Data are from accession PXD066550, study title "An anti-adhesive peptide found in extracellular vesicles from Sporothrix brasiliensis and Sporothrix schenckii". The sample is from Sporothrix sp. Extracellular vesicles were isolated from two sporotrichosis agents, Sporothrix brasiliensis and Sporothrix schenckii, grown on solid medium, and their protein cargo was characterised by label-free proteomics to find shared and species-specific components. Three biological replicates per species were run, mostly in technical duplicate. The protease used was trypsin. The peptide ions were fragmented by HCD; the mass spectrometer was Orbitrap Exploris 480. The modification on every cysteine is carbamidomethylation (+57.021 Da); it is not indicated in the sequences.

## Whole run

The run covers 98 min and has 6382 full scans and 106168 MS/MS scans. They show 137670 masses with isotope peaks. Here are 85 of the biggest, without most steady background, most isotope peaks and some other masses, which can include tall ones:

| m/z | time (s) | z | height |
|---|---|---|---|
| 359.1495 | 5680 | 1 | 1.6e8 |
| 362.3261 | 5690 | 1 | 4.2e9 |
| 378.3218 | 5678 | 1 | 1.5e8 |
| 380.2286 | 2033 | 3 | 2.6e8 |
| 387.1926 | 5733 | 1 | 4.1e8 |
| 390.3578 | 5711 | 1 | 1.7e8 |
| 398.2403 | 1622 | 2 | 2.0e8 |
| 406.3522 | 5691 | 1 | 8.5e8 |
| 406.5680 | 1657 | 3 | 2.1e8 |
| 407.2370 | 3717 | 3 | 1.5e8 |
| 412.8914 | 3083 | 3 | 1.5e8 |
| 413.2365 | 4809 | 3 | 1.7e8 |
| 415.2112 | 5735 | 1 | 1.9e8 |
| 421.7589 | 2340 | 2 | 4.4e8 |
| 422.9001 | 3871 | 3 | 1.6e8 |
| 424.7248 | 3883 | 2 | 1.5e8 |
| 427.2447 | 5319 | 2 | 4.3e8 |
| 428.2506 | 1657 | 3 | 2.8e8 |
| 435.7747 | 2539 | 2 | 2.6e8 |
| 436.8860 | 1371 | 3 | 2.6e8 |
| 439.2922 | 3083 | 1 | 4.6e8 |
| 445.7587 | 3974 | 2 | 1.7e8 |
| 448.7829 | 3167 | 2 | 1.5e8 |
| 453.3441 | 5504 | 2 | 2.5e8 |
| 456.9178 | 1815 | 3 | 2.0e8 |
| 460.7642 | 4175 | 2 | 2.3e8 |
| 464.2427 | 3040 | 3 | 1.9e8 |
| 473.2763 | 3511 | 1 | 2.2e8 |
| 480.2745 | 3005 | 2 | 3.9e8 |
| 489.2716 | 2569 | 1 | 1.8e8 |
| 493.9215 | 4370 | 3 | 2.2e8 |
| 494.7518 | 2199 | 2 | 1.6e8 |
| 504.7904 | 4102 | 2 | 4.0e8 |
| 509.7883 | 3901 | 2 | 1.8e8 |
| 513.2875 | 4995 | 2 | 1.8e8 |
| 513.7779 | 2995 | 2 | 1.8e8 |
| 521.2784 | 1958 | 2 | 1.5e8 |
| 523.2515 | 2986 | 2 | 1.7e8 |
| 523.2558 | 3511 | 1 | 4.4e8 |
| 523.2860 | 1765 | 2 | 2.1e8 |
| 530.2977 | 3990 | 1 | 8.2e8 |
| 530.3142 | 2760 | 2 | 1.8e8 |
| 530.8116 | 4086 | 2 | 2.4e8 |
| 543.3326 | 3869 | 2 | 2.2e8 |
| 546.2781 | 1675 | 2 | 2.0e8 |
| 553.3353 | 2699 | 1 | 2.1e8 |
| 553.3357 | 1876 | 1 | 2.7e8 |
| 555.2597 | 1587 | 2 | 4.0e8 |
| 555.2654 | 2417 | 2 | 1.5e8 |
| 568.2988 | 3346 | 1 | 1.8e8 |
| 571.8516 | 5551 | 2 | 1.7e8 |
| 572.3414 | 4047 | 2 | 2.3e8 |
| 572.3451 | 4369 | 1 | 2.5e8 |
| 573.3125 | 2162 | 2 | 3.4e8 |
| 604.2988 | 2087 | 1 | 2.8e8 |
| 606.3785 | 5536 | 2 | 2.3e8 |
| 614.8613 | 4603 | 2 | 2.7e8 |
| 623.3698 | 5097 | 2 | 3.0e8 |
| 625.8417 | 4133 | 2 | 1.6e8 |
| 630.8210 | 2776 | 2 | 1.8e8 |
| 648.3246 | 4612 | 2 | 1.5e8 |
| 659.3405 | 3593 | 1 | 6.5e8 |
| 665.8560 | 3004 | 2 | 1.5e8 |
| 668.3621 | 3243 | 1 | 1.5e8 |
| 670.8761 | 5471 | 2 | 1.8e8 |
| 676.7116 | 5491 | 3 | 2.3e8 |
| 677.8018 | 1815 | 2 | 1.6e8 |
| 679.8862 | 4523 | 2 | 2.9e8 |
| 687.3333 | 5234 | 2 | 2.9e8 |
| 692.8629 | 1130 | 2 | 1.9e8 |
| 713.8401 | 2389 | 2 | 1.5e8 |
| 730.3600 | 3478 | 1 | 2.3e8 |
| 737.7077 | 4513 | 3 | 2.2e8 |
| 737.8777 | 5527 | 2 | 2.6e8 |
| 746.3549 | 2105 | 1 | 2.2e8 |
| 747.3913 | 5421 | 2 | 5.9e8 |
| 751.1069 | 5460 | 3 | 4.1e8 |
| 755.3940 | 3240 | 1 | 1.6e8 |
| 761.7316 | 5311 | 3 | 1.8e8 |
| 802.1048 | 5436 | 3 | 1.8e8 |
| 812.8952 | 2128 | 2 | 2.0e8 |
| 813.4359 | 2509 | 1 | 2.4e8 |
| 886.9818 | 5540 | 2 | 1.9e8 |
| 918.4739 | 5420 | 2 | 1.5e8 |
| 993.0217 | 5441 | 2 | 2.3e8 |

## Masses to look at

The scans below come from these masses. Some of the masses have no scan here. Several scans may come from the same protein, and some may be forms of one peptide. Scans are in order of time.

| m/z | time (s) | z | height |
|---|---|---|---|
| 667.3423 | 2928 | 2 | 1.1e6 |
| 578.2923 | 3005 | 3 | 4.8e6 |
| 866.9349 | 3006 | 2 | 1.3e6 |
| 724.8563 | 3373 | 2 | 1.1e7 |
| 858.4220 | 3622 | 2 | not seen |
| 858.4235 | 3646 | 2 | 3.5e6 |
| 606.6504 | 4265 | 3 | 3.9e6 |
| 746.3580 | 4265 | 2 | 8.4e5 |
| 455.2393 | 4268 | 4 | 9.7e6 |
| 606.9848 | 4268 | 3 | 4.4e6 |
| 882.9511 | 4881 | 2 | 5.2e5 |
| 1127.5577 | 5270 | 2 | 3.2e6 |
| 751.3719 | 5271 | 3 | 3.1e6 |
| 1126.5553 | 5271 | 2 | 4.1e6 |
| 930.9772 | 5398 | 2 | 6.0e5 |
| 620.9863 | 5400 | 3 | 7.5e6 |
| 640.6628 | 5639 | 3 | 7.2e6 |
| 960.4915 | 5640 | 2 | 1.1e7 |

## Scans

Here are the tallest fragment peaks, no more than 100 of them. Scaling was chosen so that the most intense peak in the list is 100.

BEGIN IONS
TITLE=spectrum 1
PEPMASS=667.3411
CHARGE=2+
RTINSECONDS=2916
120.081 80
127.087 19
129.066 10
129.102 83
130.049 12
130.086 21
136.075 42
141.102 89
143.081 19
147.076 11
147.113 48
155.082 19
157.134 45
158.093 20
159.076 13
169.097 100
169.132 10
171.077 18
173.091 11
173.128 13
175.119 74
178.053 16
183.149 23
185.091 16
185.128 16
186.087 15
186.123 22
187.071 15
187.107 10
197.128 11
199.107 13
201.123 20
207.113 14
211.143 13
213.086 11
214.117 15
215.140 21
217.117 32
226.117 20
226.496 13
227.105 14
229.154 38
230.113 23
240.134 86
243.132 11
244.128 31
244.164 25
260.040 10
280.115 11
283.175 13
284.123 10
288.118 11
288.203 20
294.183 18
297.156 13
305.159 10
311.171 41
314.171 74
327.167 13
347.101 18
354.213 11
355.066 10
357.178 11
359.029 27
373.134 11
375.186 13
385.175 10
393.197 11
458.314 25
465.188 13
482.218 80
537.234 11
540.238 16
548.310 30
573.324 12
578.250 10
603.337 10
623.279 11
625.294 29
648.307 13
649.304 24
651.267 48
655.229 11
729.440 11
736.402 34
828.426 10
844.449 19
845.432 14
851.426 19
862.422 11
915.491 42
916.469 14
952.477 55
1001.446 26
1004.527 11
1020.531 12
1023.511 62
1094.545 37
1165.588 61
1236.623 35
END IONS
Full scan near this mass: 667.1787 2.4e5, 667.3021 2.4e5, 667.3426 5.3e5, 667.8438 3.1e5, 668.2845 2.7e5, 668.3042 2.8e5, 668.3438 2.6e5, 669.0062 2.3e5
Hits:
* PAAAATDYDIAVR: secure, 99%
From: Bacterial surface antigen (D15) domain-containing protein (SEUCBS140593_007359, A0ABP0CDT8, Sporothrix eucalyptigena)
Assigned peaks: 169.097 b2 | 141.102 a2 | 240.134 b3 | 175.119 y1 | 1023.511 y9 | 1165.588 y11 | 952.477 y8 | 136.075 Imm-Y | 311.171 b4 | 1094.545 y10 | 1236.623 y12 | 736.402 y6 | 244.128 internal-AAT | 458.314 y4 | 158.093 y1-NH3 | 226.117 internal-AAT-H2O | 851.426 y7 | 214.117 internal-AAA | 283.175 a4 | 288.118 internal-ATD

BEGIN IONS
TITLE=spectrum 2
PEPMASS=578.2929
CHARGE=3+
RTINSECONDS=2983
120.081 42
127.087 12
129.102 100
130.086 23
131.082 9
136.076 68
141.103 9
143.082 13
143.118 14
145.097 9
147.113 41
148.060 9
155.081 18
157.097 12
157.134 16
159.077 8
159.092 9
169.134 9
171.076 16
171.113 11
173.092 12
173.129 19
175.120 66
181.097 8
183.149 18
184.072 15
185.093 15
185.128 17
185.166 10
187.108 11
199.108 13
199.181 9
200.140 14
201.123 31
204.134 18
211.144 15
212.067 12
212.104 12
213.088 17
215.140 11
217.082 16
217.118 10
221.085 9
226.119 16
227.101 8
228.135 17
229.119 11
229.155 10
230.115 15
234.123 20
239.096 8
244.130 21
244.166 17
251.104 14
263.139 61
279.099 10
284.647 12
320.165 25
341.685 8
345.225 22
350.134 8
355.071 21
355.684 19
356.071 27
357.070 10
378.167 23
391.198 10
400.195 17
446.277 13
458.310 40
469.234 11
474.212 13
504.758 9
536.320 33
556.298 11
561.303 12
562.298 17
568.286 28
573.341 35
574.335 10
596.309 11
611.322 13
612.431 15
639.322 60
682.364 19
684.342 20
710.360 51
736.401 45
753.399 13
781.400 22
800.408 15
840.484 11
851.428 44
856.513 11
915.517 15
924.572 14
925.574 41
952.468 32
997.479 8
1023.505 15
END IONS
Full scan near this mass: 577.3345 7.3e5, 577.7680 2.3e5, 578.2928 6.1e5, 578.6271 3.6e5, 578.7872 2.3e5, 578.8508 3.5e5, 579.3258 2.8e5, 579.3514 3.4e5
Relative to scan 1, the neutral mass is about 399.19 Da heavier. Recurring here: scan 1's y1, y4, y6, y7, y8 and y9. Moved by the same mass: that scan's b2 to 568.286 (b5 here), b3 to 639.322 (b6 here), b4 to 710.360 (b7 here).
Hits:
* QRDPAAAATDYDIAVR: secure, 98%
From: Bacterial surface antigen (D15) domain-containing protein (SEUCBS140593_007359, A0ABP0CDT8, Sporothrix eucalyptigena)
Assigned peaks: 136.076 Imm-Y | 175.120 y1 | 639.322 b6 | 710.360 b7 | 736.401 y6 | 851.428 y7 | 458.310 y4 | 573.341 y5 | 952.468 y8 | 568.286 b5 | 320.165 b6(2+) | 781.400 b8 | 345.225 y3 | 244.130 internal-AAT | 355.684 b7(2+) | 682.364 a7 | 400.195 b3 | 226.119 internal-AAT-H2O | 1023.505 y9 | 753.399 a8 | 284.647 b5(2+) | 391.198 b8(2+) | 997.479 b10

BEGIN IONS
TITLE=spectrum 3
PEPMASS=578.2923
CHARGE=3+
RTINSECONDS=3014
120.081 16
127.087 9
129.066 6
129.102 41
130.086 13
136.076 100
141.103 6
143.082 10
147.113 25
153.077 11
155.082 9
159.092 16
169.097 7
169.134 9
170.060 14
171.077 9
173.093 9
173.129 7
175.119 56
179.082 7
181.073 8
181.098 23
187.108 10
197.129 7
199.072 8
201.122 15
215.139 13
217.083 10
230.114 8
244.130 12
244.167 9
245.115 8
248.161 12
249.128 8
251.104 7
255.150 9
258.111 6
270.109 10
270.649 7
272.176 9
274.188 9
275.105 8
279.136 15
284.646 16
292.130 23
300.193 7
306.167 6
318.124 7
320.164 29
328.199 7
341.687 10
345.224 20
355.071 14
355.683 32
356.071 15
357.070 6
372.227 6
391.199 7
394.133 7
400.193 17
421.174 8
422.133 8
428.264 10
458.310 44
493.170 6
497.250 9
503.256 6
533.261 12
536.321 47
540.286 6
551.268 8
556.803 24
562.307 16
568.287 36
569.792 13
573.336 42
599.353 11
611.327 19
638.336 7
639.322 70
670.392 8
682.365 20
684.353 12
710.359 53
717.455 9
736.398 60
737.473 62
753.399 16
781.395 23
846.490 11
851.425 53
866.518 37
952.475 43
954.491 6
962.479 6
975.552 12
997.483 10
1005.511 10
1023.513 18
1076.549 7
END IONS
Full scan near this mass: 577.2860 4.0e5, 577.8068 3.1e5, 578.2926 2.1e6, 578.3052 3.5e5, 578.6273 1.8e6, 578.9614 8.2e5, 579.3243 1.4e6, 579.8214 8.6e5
The same precursor as scan 2. Shared peaks include scan 2's y1, y3, y4, y5, y6, y7, y8 and y9.
Hits:
* QRDPAAAATDYDIAVR: secure, 98%
From: Bacterial surface antigen (D15) domain-containing protein (SEUCBS140593_007359, A0ABP0CDT8, Sporothrix eucalyptigena)
Assigned peaks: 136.076 Imm-Y | 639.322 b6 | 736.398 y6 | 175.119 y1 | 710.359 b7 | 851.425 y7 | 458.310 y4 | 952.475 y8 | 573.336 y5 | 568.287 b5 | 355.683 b7(2+) | 320.164 b6(2+) | 781.395 b8 | 345.224 y3 | 682.365 a7 | 611.327 a6 | 1023.513 y9 | 400.193 b3 | 284.646 b5(2+) | 753.399 a8 | 244.130 internal-AAT | 143.082 internal-AA | 1005.511 y9-H2O | 217.083 internal-TD | 173.093 internal-AT | 155.082 internal-AT-H2O | 274.188 y2 | 497.250 b4 | 249.128 b4(2+) | 199.072 internal-TD-H2O | 1076.549 y10-H2O | 328.199 y3-NH3 | 391.199 b8(2+) | 169.097 internal-PA | 503.256 y9-H2O(2+) | 540.286 a5 | 141.103 internal-PA-CO

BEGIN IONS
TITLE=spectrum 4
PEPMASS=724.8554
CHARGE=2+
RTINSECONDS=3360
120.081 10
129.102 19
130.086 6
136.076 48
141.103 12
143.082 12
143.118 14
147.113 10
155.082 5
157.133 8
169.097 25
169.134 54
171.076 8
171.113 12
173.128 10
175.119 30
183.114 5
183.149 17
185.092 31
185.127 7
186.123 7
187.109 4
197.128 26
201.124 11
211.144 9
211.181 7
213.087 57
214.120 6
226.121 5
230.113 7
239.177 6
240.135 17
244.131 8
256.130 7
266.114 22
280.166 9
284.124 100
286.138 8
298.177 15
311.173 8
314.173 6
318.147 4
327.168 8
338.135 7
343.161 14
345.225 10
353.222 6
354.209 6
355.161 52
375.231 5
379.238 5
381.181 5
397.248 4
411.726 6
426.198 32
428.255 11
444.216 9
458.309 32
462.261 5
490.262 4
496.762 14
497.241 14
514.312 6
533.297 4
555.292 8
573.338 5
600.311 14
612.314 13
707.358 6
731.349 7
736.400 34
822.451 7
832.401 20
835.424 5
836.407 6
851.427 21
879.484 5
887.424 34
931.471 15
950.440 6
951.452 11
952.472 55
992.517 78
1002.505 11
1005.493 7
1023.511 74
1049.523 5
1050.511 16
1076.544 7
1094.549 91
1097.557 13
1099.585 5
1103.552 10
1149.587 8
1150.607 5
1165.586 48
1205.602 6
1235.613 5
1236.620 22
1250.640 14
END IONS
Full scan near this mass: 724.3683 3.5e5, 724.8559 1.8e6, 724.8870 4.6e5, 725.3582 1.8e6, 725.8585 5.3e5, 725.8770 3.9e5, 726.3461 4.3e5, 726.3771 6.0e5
Relative to scan 1, the neutral mass is about 115.03 Da heavier. Recurring here: scan 1's y4, y6, y7, y8, y9, y10, y11 and y12. Shifted by that mass: scan 1's b2 to 284.124 (b3 here), b3 to 355.161 (b4 here), b4 to 426.198 (b5 here).
Hits:
* DPAAAATDYDIAVR: secure, 99%
From: Bacterial surface antigen (D15) domain-containing protein (SEUCBS140593_007359, A0ABP0CDT8, Sporothrix eucalyptigena)
Assigned peaks: 284.124 b3 | 1094.549 y10 | 1023.511 y9 | 213.087 b2 | 952.472 y8 | 355.161 b4 | 1165.586 y11 | 136.076 Imm-Y | 736.400 y6 | 426.198 b5 | 458.309 y4 | 185.092 a2 | 175.119 y1 | 169.097 internal-PA | 266.114 b3-H2O | 1236.620 y12 | 851.427 y7 | 240.135 internal-PAA | 497.241 b6 | 143.118 internal-AV-CO | 141.103 internal-PA-CO | 171.113 internal-AV | 143.082 internal-AA | 345.225 y3 | 311.173 internal-PAAA | 327.168 a4 | 244.131 internal-AAT | 157.133 internal-IA-CO | 185.127 internal-IA | 256.130 a3 | 1076.544 y10-H2O | 1005.493 y9-H2O | 214.120 internal-AAA | 226.121 internal-AAT-H2O | 573.338 y5

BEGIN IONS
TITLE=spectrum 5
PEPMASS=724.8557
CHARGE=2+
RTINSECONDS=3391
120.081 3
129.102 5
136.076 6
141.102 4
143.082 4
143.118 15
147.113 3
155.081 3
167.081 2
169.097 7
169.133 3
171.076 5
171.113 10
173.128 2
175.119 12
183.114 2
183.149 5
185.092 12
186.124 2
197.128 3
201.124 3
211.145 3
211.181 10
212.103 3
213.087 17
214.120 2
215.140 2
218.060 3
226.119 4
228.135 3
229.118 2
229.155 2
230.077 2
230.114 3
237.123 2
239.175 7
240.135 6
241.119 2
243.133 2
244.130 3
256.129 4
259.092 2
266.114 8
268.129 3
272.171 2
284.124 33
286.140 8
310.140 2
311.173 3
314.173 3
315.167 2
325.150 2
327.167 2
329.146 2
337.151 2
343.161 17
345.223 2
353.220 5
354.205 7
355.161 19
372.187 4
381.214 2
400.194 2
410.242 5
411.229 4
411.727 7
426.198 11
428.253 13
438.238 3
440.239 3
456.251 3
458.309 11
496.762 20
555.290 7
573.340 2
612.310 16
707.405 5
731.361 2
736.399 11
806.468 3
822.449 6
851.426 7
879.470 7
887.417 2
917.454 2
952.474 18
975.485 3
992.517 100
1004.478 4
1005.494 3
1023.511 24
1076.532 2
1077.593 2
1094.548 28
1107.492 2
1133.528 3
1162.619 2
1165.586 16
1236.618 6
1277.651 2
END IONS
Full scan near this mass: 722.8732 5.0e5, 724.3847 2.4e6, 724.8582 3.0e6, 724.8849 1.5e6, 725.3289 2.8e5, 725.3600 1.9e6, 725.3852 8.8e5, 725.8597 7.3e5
The same precursor as scan 4. The peaks in common include that scan's y5, y6, y7, y8, y9, y10, y11 and y12.
Hits:
* DPAAAATDYDIAVR: secure, 99%
From: Bacterial surface antigen (D15) domain-containing protein (SEUCBS140593_007359, A0ABP0CDT8, Sporothrix eucalyptigena)
Assigned peaks: 284.124 b3 | 1094.548 y10 | 1023.511 y9 | 355.161 b4 | 952.474 y8 | 213.087 b2 | 1165.586 y11 | 175.119 y1 | 185.092 a2 | 736.399 y6 | 426.198 b5 | 458.309 y4 | 266.114 b3-H2O | 851.426 y7 | 240.135 internal-PAA | 1236.618 y12 | 136.076 Imm-Y | 226.119 internal-AAT-H2O | 256.129 a3 | 1005.494 y9-H2O | 244.130 internal-AAT | 311.173 internal-PAAA | 345.223 y3 | 327.167 a4 | 573.340 y5 | 315.167 internal-AAAT | 1076.532 y10-H2O | 214.120 internal-AAA | 337.151 b4-H2O

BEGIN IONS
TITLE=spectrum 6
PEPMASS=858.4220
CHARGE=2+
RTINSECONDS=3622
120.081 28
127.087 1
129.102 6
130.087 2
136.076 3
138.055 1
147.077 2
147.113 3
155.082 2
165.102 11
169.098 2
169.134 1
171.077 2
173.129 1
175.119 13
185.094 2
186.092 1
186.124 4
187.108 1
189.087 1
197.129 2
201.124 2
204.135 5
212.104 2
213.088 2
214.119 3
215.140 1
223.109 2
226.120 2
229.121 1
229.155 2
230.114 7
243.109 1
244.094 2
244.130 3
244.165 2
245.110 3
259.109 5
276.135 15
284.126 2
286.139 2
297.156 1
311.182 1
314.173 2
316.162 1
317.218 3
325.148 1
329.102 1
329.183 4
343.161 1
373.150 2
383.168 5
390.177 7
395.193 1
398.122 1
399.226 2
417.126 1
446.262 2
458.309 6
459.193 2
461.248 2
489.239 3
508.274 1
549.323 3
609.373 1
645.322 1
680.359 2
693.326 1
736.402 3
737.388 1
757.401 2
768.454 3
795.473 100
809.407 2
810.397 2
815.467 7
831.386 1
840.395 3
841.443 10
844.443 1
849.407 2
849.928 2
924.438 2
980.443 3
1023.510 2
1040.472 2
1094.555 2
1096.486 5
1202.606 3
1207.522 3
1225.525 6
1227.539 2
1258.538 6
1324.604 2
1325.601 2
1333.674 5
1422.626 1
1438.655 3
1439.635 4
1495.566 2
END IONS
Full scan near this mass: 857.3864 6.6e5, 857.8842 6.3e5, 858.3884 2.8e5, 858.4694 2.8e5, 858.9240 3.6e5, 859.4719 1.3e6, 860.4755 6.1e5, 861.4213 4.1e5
Compared with scan 3, this peptide measures about 17.03 Da lighter. Shared peaks include scan 3's y1, y4, y6 and y9. Shifted by that mass: that scan's b3 to 383.168, b7 to 693.326.
Hits:
* (pyro)-QRDPAAAATDYDIAVR: probable, 90%
From: Bacterial surface antigen (D15) domain-containing protein (SEUCBS140593_007359, A0ABP0CDT8, Sporothrix eucalyptigena)
Assigned peaks: 175.119 y1 | 458.309 y4 | 1258.538 b12 | 383.168 b3 | 1333.674 y13 | 980.443 b10 | 136.076 Imm-Y | 736.402 y6 | 1094.555 y10 | 1023.510 y9 | 693.326 b7
Probably co-isolated: FQNVEGDDESFELGK (2+, m/z 857.38): 147.113 y1 | 204.135 y2 | 276.135 b2 | 317.218 y3 | 390.177 b3 | 446.262 y4 | 680.359 y6 | 809.407 y7 | 924.438 y8 | 1096.486 y10 | 1225.525 y11

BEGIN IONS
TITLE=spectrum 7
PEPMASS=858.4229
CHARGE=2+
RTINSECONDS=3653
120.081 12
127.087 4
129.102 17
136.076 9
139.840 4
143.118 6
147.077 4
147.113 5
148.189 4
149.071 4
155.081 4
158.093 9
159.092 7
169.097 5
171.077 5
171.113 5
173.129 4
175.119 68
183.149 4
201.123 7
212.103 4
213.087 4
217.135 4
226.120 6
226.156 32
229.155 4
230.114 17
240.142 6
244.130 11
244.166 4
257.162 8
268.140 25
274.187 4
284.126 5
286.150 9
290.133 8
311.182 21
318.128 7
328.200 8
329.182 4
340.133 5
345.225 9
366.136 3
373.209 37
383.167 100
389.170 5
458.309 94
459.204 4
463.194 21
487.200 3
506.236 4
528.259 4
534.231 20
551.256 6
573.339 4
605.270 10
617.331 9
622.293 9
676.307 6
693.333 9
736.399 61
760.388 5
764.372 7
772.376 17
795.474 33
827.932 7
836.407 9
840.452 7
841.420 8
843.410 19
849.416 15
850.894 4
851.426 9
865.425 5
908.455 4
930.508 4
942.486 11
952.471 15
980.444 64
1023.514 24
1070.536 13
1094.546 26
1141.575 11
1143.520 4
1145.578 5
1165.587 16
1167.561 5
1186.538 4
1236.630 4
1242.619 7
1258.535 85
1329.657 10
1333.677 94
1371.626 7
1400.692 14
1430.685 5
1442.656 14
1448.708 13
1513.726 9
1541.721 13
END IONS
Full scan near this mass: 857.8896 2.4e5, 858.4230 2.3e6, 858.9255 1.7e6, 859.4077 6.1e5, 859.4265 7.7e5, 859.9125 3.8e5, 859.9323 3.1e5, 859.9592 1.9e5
Same precursor as scan 6. Recurring here: scan 6's b10, b12, y1, y4, y6, y9, y10 and y13.
Hits:
* (pyro)-QRDPAAAATDYDIAVR: secure, 99%
From: Bacterial surface antigen (D15) domain-containing protein (SEUCBS140593_007359, A0ABP0CDT8, Sporothrix eucalyptigena)
Assigned peaks: 383.167 b3 | 458.309 y4 | 1333.677 y13 | 1258.535 b12 | 175.119 y1 | 980.444 b10 | 736.399 y6 | 1094.546 y10 | 268.140 b2 | 1023.514 y9 | 463.194 b4-NH3 | 534.231 b5-NH3 | 1165.587 y11 | 952.471 y8 | 849.416 precursor-H2O(2+) | 1442.656 b14 | 1541.721 b15 | 1448.708 y14 | 244.130 internal-AAT | 605.270 b6-NH3 | 136.076 Imm-Y | 345.225 y3 | 1513.726 a15 | 693.333 b7 | 158.093 y1-NH3 | 851.426 y7 | 622.293 b6 | 257.162 y2-NH3 | 328.200 y3-NH3 | 1371.626 b13 | 764.372 b8 | 143.118 internal-AV-CO | 676.307 b7-NH3 | 240.142 a2 | 551.256 b5 | 226.120 internal-AAT-H2O | 171.113 internal-AV | 865.425 b9 | 284.126 internal-DPA | 169.097 internal-PA | 1430.685 y14-H2O | 213.087 internal-DP | 573.339 y5 | 1236.630 y12 | 274.187 y2 | 1143.520 b11 | 366.136 b3-NH3

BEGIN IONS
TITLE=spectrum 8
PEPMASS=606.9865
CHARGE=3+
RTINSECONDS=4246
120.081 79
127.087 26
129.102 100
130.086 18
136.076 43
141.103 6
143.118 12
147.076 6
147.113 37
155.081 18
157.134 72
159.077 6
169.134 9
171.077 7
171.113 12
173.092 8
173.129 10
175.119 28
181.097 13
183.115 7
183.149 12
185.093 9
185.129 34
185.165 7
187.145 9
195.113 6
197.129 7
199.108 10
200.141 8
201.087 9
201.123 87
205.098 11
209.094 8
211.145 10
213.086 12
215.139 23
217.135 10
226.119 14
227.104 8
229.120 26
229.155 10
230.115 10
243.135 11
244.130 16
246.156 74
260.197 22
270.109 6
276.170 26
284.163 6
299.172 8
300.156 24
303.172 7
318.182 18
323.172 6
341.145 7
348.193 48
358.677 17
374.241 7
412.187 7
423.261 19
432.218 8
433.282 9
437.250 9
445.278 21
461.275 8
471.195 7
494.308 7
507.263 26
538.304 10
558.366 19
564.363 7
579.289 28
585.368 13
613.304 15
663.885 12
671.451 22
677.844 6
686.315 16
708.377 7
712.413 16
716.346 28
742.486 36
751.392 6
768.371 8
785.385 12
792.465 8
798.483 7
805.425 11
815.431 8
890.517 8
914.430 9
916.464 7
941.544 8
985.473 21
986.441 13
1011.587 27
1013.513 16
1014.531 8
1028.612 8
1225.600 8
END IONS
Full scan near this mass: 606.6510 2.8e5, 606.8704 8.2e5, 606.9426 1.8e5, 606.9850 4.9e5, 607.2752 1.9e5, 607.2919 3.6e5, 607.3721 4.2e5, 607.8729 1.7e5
Hits:
* FGIFKPDPTVHFADAR at M+1: secure, 99%
From: Bacterial surface antigen (D15) domain-containing protein (SEUCBS140593_007359, A0ABP0CDT8, Sporothrix eucalyptigena)
Assigned peaks: 120.081 Imm-F | 246.156 y2 | 716.346 y6 | 175.119 y1 | 579.289 y5 | 507.263 y9(2+) | 318.182 b3 | 358.677 y6(2+) | 1013.513 y9 | 613.304 y11(2+) | 181.097 y3(2+) | 805.425 b7 | 205.098 b2 | 432.218 y4 | 1225.600 y11 | 916.464 y8

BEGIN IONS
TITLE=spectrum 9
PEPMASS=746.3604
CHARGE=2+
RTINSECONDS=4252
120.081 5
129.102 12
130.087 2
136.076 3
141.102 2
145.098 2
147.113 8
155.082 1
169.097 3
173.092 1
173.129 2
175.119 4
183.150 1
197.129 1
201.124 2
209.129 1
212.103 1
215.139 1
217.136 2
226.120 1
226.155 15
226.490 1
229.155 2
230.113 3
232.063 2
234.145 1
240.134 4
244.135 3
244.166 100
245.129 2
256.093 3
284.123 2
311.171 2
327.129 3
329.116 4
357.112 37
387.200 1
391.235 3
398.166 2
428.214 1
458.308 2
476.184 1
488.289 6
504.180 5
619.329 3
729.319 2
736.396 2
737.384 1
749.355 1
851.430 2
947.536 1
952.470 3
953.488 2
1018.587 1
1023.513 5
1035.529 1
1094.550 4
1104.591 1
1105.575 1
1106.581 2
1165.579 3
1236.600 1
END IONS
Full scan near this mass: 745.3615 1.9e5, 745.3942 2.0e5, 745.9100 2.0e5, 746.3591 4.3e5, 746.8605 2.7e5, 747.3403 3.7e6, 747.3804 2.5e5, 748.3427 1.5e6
Hits:
* (carb)-DPAAAATDYDIAVR: outside chance, 35%
* other: favoured, 65%
From: Bacterial surface antigen (D15) domain-containing protein (SEUCBS140593_007359, A0ABP0CDT8, Sporothrix eucalyptigena), if the peptide is right
Assigned peaks: 1023.513 y9 | 1094.550 y10 | 175.119 y1 | 952.470 y8 | 1165.579 y11 | 136.076 Imm-Y | 327.129 b3 | 256.093 b2 | 398.166 b4 | 458.308 y4 | 736.396 y6 | 851.430 y7 | 1236.600 y12

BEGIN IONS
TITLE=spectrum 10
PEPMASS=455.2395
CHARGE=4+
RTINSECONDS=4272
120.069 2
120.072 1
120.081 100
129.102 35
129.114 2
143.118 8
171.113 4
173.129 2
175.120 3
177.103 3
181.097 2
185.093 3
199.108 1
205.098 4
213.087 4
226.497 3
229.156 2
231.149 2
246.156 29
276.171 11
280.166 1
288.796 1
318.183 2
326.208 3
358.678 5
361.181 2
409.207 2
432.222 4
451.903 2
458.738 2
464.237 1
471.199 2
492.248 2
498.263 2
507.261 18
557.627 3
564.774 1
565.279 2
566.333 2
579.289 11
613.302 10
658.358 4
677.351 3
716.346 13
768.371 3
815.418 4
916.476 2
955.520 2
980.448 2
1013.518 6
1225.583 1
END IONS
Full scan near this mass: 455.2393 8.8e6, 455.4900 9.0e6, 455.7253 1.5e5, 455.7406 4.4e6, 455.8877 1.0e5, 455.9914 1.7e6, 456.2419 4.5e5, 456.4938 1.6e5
Hits:
* FGIFKPDPTVHFADAR: secure, 99%
From: Bacterial surface antigen (D15) domain-containing protein (SEUCBS140593_007359, A0ABP0CDT8, Sporothrix eucalyptigena)
Assigned peaks: 120.081 Imm-F | 246.156 y2 | 507.261 y9(2+) | 716.346 y6 | 276.171 internal-FK | 579.289 y5 | 613.302 y11(2+) | 143.118 internal-GI-CO | 1013.518 y9 | 358.678 y6(2+) | 205.098 b2 | 171.113 internal-GI | 213.087 internal-PD | 432.222 y4 | 815.418 y7 | 177.103 a2 | 175.120 y1 | 677.351 y12(2+) | 185.093 internal-PD-CO | 557.627 y15(3+) | 458.738 y8(2+) | 181.097 y3(2+) | 318.183 b3 | 361.181 y3 | 451.903 y12(3+) | 129.114 Imm-R | 916.476 y8 | 565.279 y10(2+) isotope | 471.199 internal-HFAD | 498.263 y9-H2O(2+) | 409.207 y11(3+) | 199.108 internal-PT | 1225.583 y11 | 564.774 y10(2+)

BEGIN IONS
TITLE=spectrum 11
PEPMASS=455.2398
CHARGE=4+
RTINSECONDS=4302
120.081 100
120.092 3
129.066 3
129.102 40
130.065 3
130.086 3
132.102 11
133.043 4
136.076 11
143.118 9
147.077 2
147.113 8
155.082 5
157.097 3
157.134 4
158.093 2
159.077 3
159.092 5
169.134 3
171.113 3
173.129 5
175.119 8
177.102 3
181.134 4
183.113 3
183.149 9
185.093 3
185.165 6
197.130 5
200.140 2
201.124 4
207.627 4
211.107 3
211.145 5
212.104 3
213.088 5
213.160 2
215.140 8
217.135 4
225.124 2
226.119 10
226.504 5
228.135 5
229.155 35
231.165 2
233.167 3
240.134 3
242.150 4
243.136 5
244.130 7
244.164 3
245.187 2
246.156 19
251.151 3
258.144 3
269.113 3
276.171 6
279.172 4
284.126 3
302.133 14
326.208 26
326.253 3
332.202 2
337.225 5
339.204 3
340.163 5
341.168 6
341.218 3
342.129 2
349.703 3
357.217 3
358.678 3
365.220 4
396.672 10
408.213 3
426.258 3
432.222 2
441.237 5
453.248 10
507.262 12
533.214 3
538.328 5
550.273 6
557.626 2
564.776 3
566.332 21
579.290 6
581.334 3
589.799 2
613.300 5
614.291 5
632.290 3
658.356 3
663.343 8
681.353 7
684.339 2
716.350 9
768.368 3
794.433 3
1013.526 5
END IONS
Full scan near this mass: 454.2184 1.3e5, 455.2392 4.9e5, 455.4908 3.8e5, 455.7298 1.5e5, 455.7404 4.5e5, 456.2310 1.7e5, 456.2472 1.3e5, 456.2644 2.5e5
The same precursor as scan 10. Recurring here: that scan's y5, y6, y6(2+), y9, y9(2+), y10(2+), y11(2+) and y15(3+).
Hits:
* FGIFKPDPTVHFADAR: secure, 99%
From: Bacterial surface antigen (D15) domain-containing protein (SEUCBS140593_007359, A0ABP0CDT8, Sporothrix eucalyptigena)
Assigned peaks: 120.081 Imm-F | 246.156 y2 | 507.262 y9(2+) | 716.350 y6 | 175.119 y1 | 579.290 y5 | 1013.526 y9 | 613.300 y11(2+) | 358.678 y6(2+) | 177.102 a2 | 408.213 y7(2+) | 564.776 y10(2+) | 557.626 y15(3+) | 158.093 y1-NH3 | 432.222 y4

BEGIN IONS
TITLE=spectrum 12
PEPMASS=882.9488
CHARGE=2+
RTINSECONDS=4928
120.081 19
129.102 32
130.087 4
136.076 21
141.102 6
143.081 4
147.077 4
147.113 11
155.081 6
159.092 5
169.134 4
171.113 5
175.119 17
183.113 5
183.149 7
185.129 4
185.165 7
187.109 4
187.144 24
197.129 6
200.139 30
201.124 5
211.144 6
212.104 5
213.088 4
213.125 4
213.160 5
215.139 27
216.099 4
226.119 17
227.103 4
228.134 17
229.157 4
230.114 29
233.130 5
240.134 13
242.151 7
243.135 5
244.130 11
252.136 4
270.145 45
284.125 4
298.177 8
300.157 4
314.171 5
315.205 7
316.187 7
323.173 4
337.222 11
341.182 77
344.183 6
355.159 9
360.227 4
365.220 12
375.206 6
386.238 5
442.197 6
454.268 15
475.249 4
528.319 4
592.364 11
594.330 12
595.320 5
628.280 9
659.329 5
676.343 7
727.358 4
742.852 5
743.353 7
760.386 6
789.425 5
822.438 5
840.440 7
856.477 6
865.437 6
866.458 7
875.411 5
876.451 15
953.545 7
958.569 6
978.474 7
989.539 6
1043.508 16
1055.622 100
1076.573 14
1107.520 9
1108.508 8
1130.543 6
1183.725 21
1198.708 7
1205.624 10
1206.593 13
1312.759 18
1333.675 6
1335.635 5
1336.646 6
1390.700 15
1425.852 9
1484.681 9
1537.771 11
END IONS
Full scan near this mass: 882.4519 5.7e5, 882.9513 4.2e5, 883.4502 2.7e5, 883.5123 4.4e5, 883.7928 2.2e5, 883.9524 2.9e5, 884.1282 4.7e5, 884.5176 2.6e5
Hits:
* NIFGGAESLSLNASAGTR: secure, 99%
From: Bacterial surface antigen (D15) domain-containing protein (SEUCBS140593_007359, A0ABP0CDT8, Sporothrix eucalyptigena)
Assigned peaks: 200.139 a2 | 120.081 Imm-F | 175.119 y1 | 228.134 b2 | 876.451 y9 | 1390.700 y15 | 1076.573 y11 | 1537.771 y16 | 1205.624 y12 | 676.343 y7 | 989.539 y10 | 1333.675 y14 | 760.386 y16-H2O(2+) | 375.206 b3 | 789.425 y8

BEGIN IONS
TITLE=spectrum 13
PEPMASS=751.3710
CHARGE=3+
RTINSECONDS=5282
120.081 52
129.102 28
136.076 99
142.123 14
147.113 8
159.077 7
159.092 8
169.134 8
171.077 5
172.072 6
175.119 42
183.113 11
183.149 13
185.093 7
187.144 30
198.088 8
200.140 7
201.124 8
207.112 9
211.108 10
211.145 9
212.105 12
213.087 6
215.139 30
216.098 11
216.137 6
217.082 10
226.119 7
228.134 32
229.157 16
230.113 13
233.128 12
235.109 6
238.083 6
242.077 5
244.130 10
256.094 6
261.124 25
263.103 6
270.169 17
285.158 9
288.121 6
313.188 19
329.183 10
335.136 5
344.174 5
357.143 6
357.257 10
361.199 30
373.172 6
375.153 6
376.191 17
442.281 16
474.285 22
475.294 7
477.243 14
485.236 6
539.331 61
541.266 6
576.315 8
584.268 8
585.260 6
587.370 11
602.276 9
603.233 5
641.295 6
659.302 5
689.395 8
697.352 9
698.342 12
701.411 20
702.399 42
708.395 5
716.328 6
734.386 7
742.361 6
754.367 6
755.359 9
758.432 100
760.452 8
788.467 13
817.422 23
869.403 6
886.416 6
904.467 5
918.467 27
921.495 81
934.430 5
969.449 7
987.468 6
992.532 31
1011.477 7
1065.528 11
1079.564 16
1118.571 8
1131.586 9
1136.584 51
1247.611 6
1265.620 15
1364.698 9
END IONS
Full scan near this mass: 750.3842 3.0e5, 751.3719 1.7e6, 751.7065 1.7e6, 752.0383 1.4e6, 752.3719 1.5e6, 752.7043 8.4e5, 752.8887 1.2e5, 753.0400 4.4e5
Hits:
* LNTGTDLGNTEGSAYGNLLWR: secure, 99%
From: Bacterial surface antigen (D15) domain-containing protein (SEUCBS140593_007359, A0ABP0CDT8, Sporothrix eucalyptigena)
Assigned peaks: 758.432 y6 | 136.076 Imm-Y | 921.495 y7 | 1136.584 y10 | 175.119 y1 | 228.134 b2 | 992.532 y8 | 361.199 y2 | 474.285 y3 | 701.411 y5 | 1079.564 y9 | 1265.620 y11 | 698.342 b7-NH3 | 587.370 y4 | 216.098 internal-NT | 217.082 internal-TD | 329.183 b3 | 211.108 b2-NH3 | 697.352 b7-H2O | 285.158 internal-LGN | 602.276 b6 | 755.359 b8-NH3 | 207.112 internal-AY-CO | 584.268 b6-H2O | 1118.571 y10-H2O | 159.092 Imm-W | 198.088 internal-NT-H2O | 200.140 a2 | 159.077 internal-TG | 375.153 internal-TGTD | 235.109 internal-AY | 288.121 internal-TEG | 869.403 b9-NH3 | 987.468 b10 | 1247.611 y11-H2O | 172.072 internal-GN | 754.367 b8-H2O | 904.467 y7-NH3 | 344.174 y2-NH3 | 335.136 internal-YGN

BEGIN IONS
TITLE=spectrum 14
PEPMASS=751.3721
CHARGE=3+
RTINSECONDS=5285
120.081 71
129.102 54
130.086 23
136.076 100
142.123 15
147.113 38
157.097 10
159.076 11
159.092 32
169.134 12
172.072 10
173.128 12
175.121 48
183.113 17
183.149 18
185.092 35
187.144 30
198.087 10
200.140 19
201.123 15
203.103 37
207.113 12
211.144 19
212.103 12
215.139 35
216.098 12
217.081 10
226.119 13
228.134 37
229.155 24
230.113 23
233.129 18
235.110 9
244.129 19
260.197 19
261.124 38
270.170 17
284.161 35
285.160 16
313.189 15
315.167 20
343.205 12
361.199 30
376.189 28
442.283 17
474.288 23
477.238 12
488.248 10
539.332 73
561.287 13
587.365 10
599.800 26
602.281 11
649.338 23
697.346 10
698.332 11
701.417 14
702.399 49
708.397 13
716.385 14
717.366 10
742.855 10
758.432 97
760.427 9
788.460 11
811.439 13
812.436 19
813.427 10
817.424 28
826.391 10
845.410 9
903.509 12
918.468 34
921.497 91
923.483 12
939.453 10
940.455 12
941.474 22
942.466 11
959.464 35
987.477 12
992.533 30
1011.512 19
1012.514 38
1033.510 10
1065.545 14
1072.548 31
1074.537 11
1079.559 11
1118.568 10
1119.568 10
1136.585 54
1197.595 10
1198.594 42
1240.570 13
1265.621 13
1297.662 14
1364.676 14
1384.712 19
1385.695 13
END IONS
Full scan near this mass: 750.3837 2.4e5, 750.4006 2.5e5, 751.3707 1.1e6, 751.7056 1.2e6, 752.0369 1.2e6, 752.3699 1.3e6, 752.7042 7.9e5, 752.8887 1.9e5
Same precursor as scan 13 and at about the same time. The peaks in common include scan 13's y4, y5, y6, y7, y8, y9, y10 and y11.
Hits:
* LNTGTDLGNTEGSAYGNLLWR: secure, 99%
From: Bacterial surface antigen (D15) domain-containing protein (SEUCBS140593_007359, A0ABP0CDT8, Sporothrix eucalyptigena)
Assigned peaks: 136.076 Imm-Y | 758.432 y6 | 921.497 y7 | 1136.585 y10 | 175.121 y1 | 228.134 b2 | 159.092 Imm-W | 992.533 y8 | 361.199 y2 | 474.288 y3 | 200.140 a2 | 701.417 y5 | 1265.621 y11 | 216.098 internal-GSA | 987.477 b10 | 698.332 b7-NH3 | 1079.559 y9 | 602.281 b6 | 1119.568 y10-NH3 | 587.365 y4 | 697.346 b7-H2O | 488.248 y8-NH3(2+) | 198.087 internal-GSA-H2O | 1118.568 y10-H2O

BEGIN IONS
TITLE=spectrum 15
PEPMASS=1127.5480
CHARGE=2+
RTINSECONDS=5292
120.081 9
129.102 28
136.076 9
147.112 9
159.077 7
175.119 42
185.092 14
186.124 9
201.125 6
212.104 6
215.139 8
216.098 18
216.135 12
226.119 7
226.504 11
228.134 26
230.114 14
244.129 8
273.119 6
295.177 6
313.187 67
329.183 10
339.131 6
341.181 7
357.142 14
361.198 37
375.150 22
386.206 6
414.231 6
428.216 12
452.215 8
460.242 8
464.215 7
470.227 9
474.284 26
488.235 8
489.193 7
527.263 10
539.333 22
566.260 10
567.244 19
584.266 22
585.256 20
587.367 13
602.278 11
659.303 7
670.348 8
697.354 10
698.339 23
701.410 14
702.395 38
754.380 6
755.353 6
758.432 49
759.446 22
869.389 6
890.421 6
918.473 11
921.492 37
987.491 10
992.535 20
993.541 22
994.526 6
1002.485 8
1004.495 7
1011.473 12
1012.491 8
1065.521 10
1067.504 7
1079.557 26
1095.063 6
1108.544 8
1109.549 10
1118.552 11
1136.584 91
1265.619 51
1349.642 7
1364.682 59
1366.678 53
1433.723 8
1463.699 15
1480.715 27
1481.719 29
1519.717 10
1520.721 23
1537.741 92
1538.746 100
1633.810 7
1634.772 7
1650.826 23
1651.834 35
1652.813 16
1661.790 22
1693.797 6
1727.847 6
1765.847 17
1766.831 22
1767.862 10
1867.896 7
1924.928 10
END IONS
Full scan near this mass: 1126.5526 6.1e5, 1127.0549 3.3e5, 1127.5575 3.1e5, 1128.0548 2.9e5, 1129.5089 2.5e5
Hits:
* LNTGTDLGNTEGSAYGNLLWR at M+2: favoured, 80%
* LNTGTDLGN(deam)TEGSAYGNLLWR at M+1: outside chance, 10%
From: Bacterial surface antigen (D15) domain-containing protein (SEUCBS140593_007359, A0ABP0CDT8, Sporothrix eucalyptigena)
Assigned peaks, assuming the first: 1538.746 y14 isotope | 1537.741 y14 | 1136.584 y10 | 1366.678 y12 | 1265.619 y11 | 758.432 y6 | 175.119 y1 | 921.492 y7 | 361.198 y2 | 1651.834 y15 isotope | 1481.719 y13 isotope | 1480.715 y13 | 474.284 y3 | 1079.557 y9 | 228.134 b2 | 698.339 b7-NH3 | 1650.826 y15 | 1520.721 y14-NH3 | 375.150 internal-TGTD | 584.266 b6-H2O | 993.541 y8 isotope | 585.256 b6-NH3 | 992.535 y8 | 216.098 internal-NT | 1765.847 y16 | 1463.699 y13-NH3 | 701.410 y5 | 587.367 y4 | 602.278 b6 | 329.183 b3 | 1519.717 y14-H2O | 697.354 b7-H2O | 470.227 b5-NH3 | 136.076 Imm-Y | 1349.642 y12-NH3 | 1633.810 y15-NH3 | 159.077 internal-TG | 869.389 b9-NH3 | 386.206 b4 | 755.353 b8-NH3 | 754.380 b8-H2O | 273.119 internal-NTG

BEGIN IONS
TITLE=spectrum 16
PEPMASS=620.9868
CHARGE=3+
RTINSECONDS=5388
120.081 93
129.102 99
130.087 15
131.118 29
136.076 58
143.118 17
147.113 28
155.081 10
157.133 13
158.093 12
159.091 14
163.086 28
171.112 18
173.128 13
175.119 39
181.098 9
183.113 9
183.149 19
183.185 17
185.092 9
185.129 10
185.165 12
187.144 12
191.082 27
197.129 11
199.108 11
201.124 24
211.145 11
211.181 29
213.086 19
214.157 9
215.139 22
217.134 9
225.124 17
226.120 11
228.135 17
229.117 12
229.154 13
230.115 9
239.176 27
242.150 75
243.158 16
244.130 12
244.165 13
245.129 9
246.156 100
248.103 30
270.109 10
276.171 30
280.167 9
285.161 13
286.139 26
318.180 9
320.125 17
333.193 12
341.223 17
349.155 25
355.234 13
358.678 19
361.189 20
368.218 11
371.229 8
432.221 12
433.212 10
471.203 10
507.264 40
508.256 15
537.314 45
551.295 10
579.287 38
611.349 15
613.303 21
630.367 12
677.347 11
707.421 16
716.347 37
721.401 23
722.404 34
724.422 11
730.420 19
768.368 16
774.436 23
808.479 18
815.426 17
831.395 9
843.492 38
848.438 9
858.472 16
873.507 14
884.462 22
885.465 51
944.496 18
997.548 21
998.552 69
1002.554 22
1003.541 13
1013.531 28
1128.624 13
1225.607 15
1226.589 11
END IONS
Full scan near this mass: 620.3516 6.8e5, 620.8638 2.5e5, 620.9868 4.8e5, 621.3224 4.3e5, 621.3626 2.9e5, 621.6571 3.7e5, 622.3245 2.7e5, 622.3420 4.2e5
Compared with scan 11, the neutral mass is about 43.01 Da heavier. Shared peaks include that scan's y2, y4, y5, y6, y6(2+), y9, y9(2+) and y11(2+).
Hits:
* (carb)-FGIFKPDPTVHFADAR: probable, 85%
* other: outside chance, 15%
From: Bacterial surface antigen (D15) domain-containing protein (SEUCBS140593_007359, A0ABP0CDT8, Sporothrix eucalyptigena)
Assigned peaks: 246.156 y2 | 120.081 Imm-F | 507.264 y9(2+) | 175.119 y1 | 579.287 y5 | 716.347 y6 | 248.103 b2 | 163.086 a1 | 1013.531 y9 | 191.082 b1 | 613.303 y11(2+) | 361.189 b3 | 358.678 y6(2+) | 815.426 y7 | 1225.607 y11 | 508.256 b4 | 333.193 a3 | 432.221 y4 | 158.093 y1-NH3 | 677.347 y12(2+) | 471.203 internal-HFAD | 848.438 b7 | 181.098 y3(2+) | 831.395 b7-NH3 | 318.180 internal-GIF

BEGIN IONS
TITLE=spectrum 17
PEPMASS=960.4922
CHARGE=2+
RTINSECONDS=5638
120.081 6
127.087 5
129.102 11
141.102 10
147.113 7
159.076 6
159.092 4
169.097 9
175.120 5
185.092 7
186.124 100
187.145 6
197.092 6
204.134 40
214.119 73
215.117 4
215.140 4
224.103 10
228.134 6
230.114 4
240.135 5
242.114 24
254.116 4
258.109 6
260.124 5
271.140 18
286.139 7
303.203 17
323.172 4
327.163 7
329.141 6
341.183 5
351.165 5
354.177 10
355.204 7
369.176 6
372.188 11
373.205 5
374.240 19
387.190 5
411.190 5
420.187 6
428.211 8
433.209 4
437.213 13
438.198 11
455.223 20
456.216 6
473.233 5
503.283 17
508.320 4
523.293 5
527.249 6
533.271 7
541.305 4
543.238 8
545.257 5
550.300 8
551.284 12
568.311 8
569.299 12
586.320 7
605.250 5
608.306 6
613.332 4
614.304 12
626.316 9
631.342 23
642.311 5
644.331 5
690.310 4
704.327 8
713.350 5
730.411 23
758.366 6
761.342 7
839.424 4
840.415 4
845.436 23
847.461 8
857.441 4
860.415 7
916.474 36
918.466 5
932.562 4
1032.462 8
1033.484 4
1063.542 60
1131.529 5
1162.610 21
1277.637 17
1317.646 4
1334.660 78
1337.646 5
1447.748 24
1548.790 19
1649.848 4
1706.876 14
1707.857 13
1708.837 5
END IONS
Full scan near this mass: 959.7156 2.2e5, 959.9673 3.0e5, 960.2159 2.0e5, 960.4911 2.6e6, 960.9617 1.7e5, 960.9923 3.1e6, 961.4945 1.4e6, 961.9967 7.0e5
Hits:
* NVGTTLGDVFADVQEAVGK: secure, 99%
From: a variant or close relative of Bacterial surface antigen (D15) domain-containing protein (SEUCBS140593_007359, A0ABP0CDT8, Sporothrix eucalyptigena)
Assigned peaks: 186.124 a2 | 1334.660 y13 | 214.119 b2 | 1063.542 y10 | 204.134 y2 | 916.474 y9 | 1447.748 y14 | 242.114 internal-GTT-H2O | 730.411 y7 | 845.436 y8 | 631.342 y6 | 1162.610 y11 | 455.223 b5-H2O | 374.240 y4 | 1548.790 y15 | 271.140 b3 | 503.283 y5 | 303.203 y3 | 1277.637 y12 | 569.299 b6-NH3 | 372.188 b4 | 129.102 y1-H2O | 354.177 b4-H2O | 626.316 b7-NH3 | 568.311 b6-H2O | 428.211 internal-VQEA | 147.113 y1 | 286.139 internal-LGD | 586.320 b6 | 120.081 Imm-F | 258.109 internal-QE | 159.076 internal-GT | 758.366 b8 | 187.145 internal-TL-CO | 197.092 b2-NH3 | 228.134 internal-VQ | 260.124 internal-GTT | 387.190 internal-TLGD | 473.233 b5 | 373.205 internal-GTTL | 840.415 b9-NH3 | 215.140 internal-TL | 1649.848 y16 | 254.116 b3-NH3 | 857.441 b9 | 433.209 internal-DVFA | 613.332 y6-H2O | 230.114 internal-QE-CO | 839.424 b9-H2O

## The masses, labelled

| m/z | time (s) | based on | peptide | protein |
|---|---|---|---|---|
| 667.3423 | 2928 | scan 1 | PAAAATDYDIAVR | Bacterial surface antigen (D15) domain-containing protein (A0ABP0CDT8) |
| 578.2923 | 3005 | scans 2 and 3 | QRDPAAAATDYDIAVR | Bacterial surface antigen (D15) domain-containing protein (A0ABP0CDT8) |
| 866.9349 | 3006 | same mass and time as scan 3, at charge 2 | QRDPAAAATDYDIAVR | Bacterial surface antigen (D15) domain-containing protein (A0ABP0CDT8) |
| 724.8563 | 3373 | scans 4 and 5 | DPAAAATDYDIAVR | Bacterial surface antigen (D15) domain-containing protein (A0ABP0CDT8) |
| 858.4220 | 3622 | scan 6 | (pyro)-QRDPAAAATDYDIAVR | Bacterial surface antigen (D15) domain-containing protein (A0ABP0CDT8) |
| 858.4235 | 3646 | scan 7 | (pyro)-QRDPAAAATDYDIAVR | Bacterial surface antigen (D15) domain-containing protein (A0ABP0CDT8) |
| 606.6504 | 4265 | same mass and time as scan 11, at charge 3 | FGIFKPDPTVHFADAR | Bacterial surface antigen (D15) domain-containing protein (A0ABP0CDT8) |
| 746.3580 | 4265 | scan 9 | (carb)-DPAAAATDYDIAVR (only a guess) | Bacterial surface antigen (D15) domain-containing protein (A0ABP0CDT8), if the peptide is right |
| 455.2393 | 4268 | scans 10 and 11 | FGIFKPDPTVHFADAR | Bacterial surface antigen (D15) domain-containing protein (A0ABP0CDT8) |
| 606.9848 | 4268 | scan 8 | FGIFKPDPTVHFADAR at M+1 | Bacterial surface antigen (D15) domain-containing protein (A0ABP0CDT8) |
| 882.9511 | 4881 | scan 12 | NIFGGAESLSLNASAGTR | Bacterial surface antigen (D15) domain-containing protein (A0ABP0CDT8) |
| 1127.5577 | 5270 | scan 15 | LNTGTDLGNTEGSAYGNLLWR at M+2 (uncertain) | Bacterial surface antigen (D15) domain-containing protein (A0ABP0CDT8) |
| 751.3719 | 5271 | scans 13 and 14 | LNTGTDLGNTEGSAYGNLLWR | Bacterial surface antigen (D15) domain-containing protein (A0ABP0CDT8) |
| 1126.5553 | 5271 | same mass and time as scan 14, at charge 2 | LNTGTDLGNTEGSAYGNLLWR | Bacterial surface antigen (D15) domain-containing protein (A0ABP0CDT8) |
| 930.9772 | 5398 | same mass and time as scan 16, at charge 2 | (carb)-FGIFKPDPTVHFADAR | Bacterial surface antigen (D15) domain-containing protein (A0ABP0CDT8) |
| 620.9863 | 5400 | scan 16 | (carb)-FGIFKPDPTVHFADAR | Bacterial surface antigen (D15) domain-containing protein (A0ABP0CDT8) |
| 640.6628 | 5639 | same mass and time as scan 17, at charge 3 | NVGTTLGDVFADVQEAVGK | a variant or close relative of Bacterial surface antigen (D15) domain-containing protein (A0ABP0CDT8) |
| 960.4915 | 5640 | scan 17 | NVGTTLGDVFADVQEAVGK | a variant or close relative of Bacterial surface antigen (D15) domain-containing protein (A0ABP0CDT8) |

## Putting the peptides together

- Scans 1, 2, 3, 4, 5, 6, 7, 8, 10, 11, 12, 13, 14, 15, 16 and 17: 7 peptides of Bacterial surface antigen (D15) domain-containing protein (SEUCBS140593_007359, A0ABP0CDT8, Sporothrix eucalyptigena) or of its close relatives. Scan 9 may belong here too.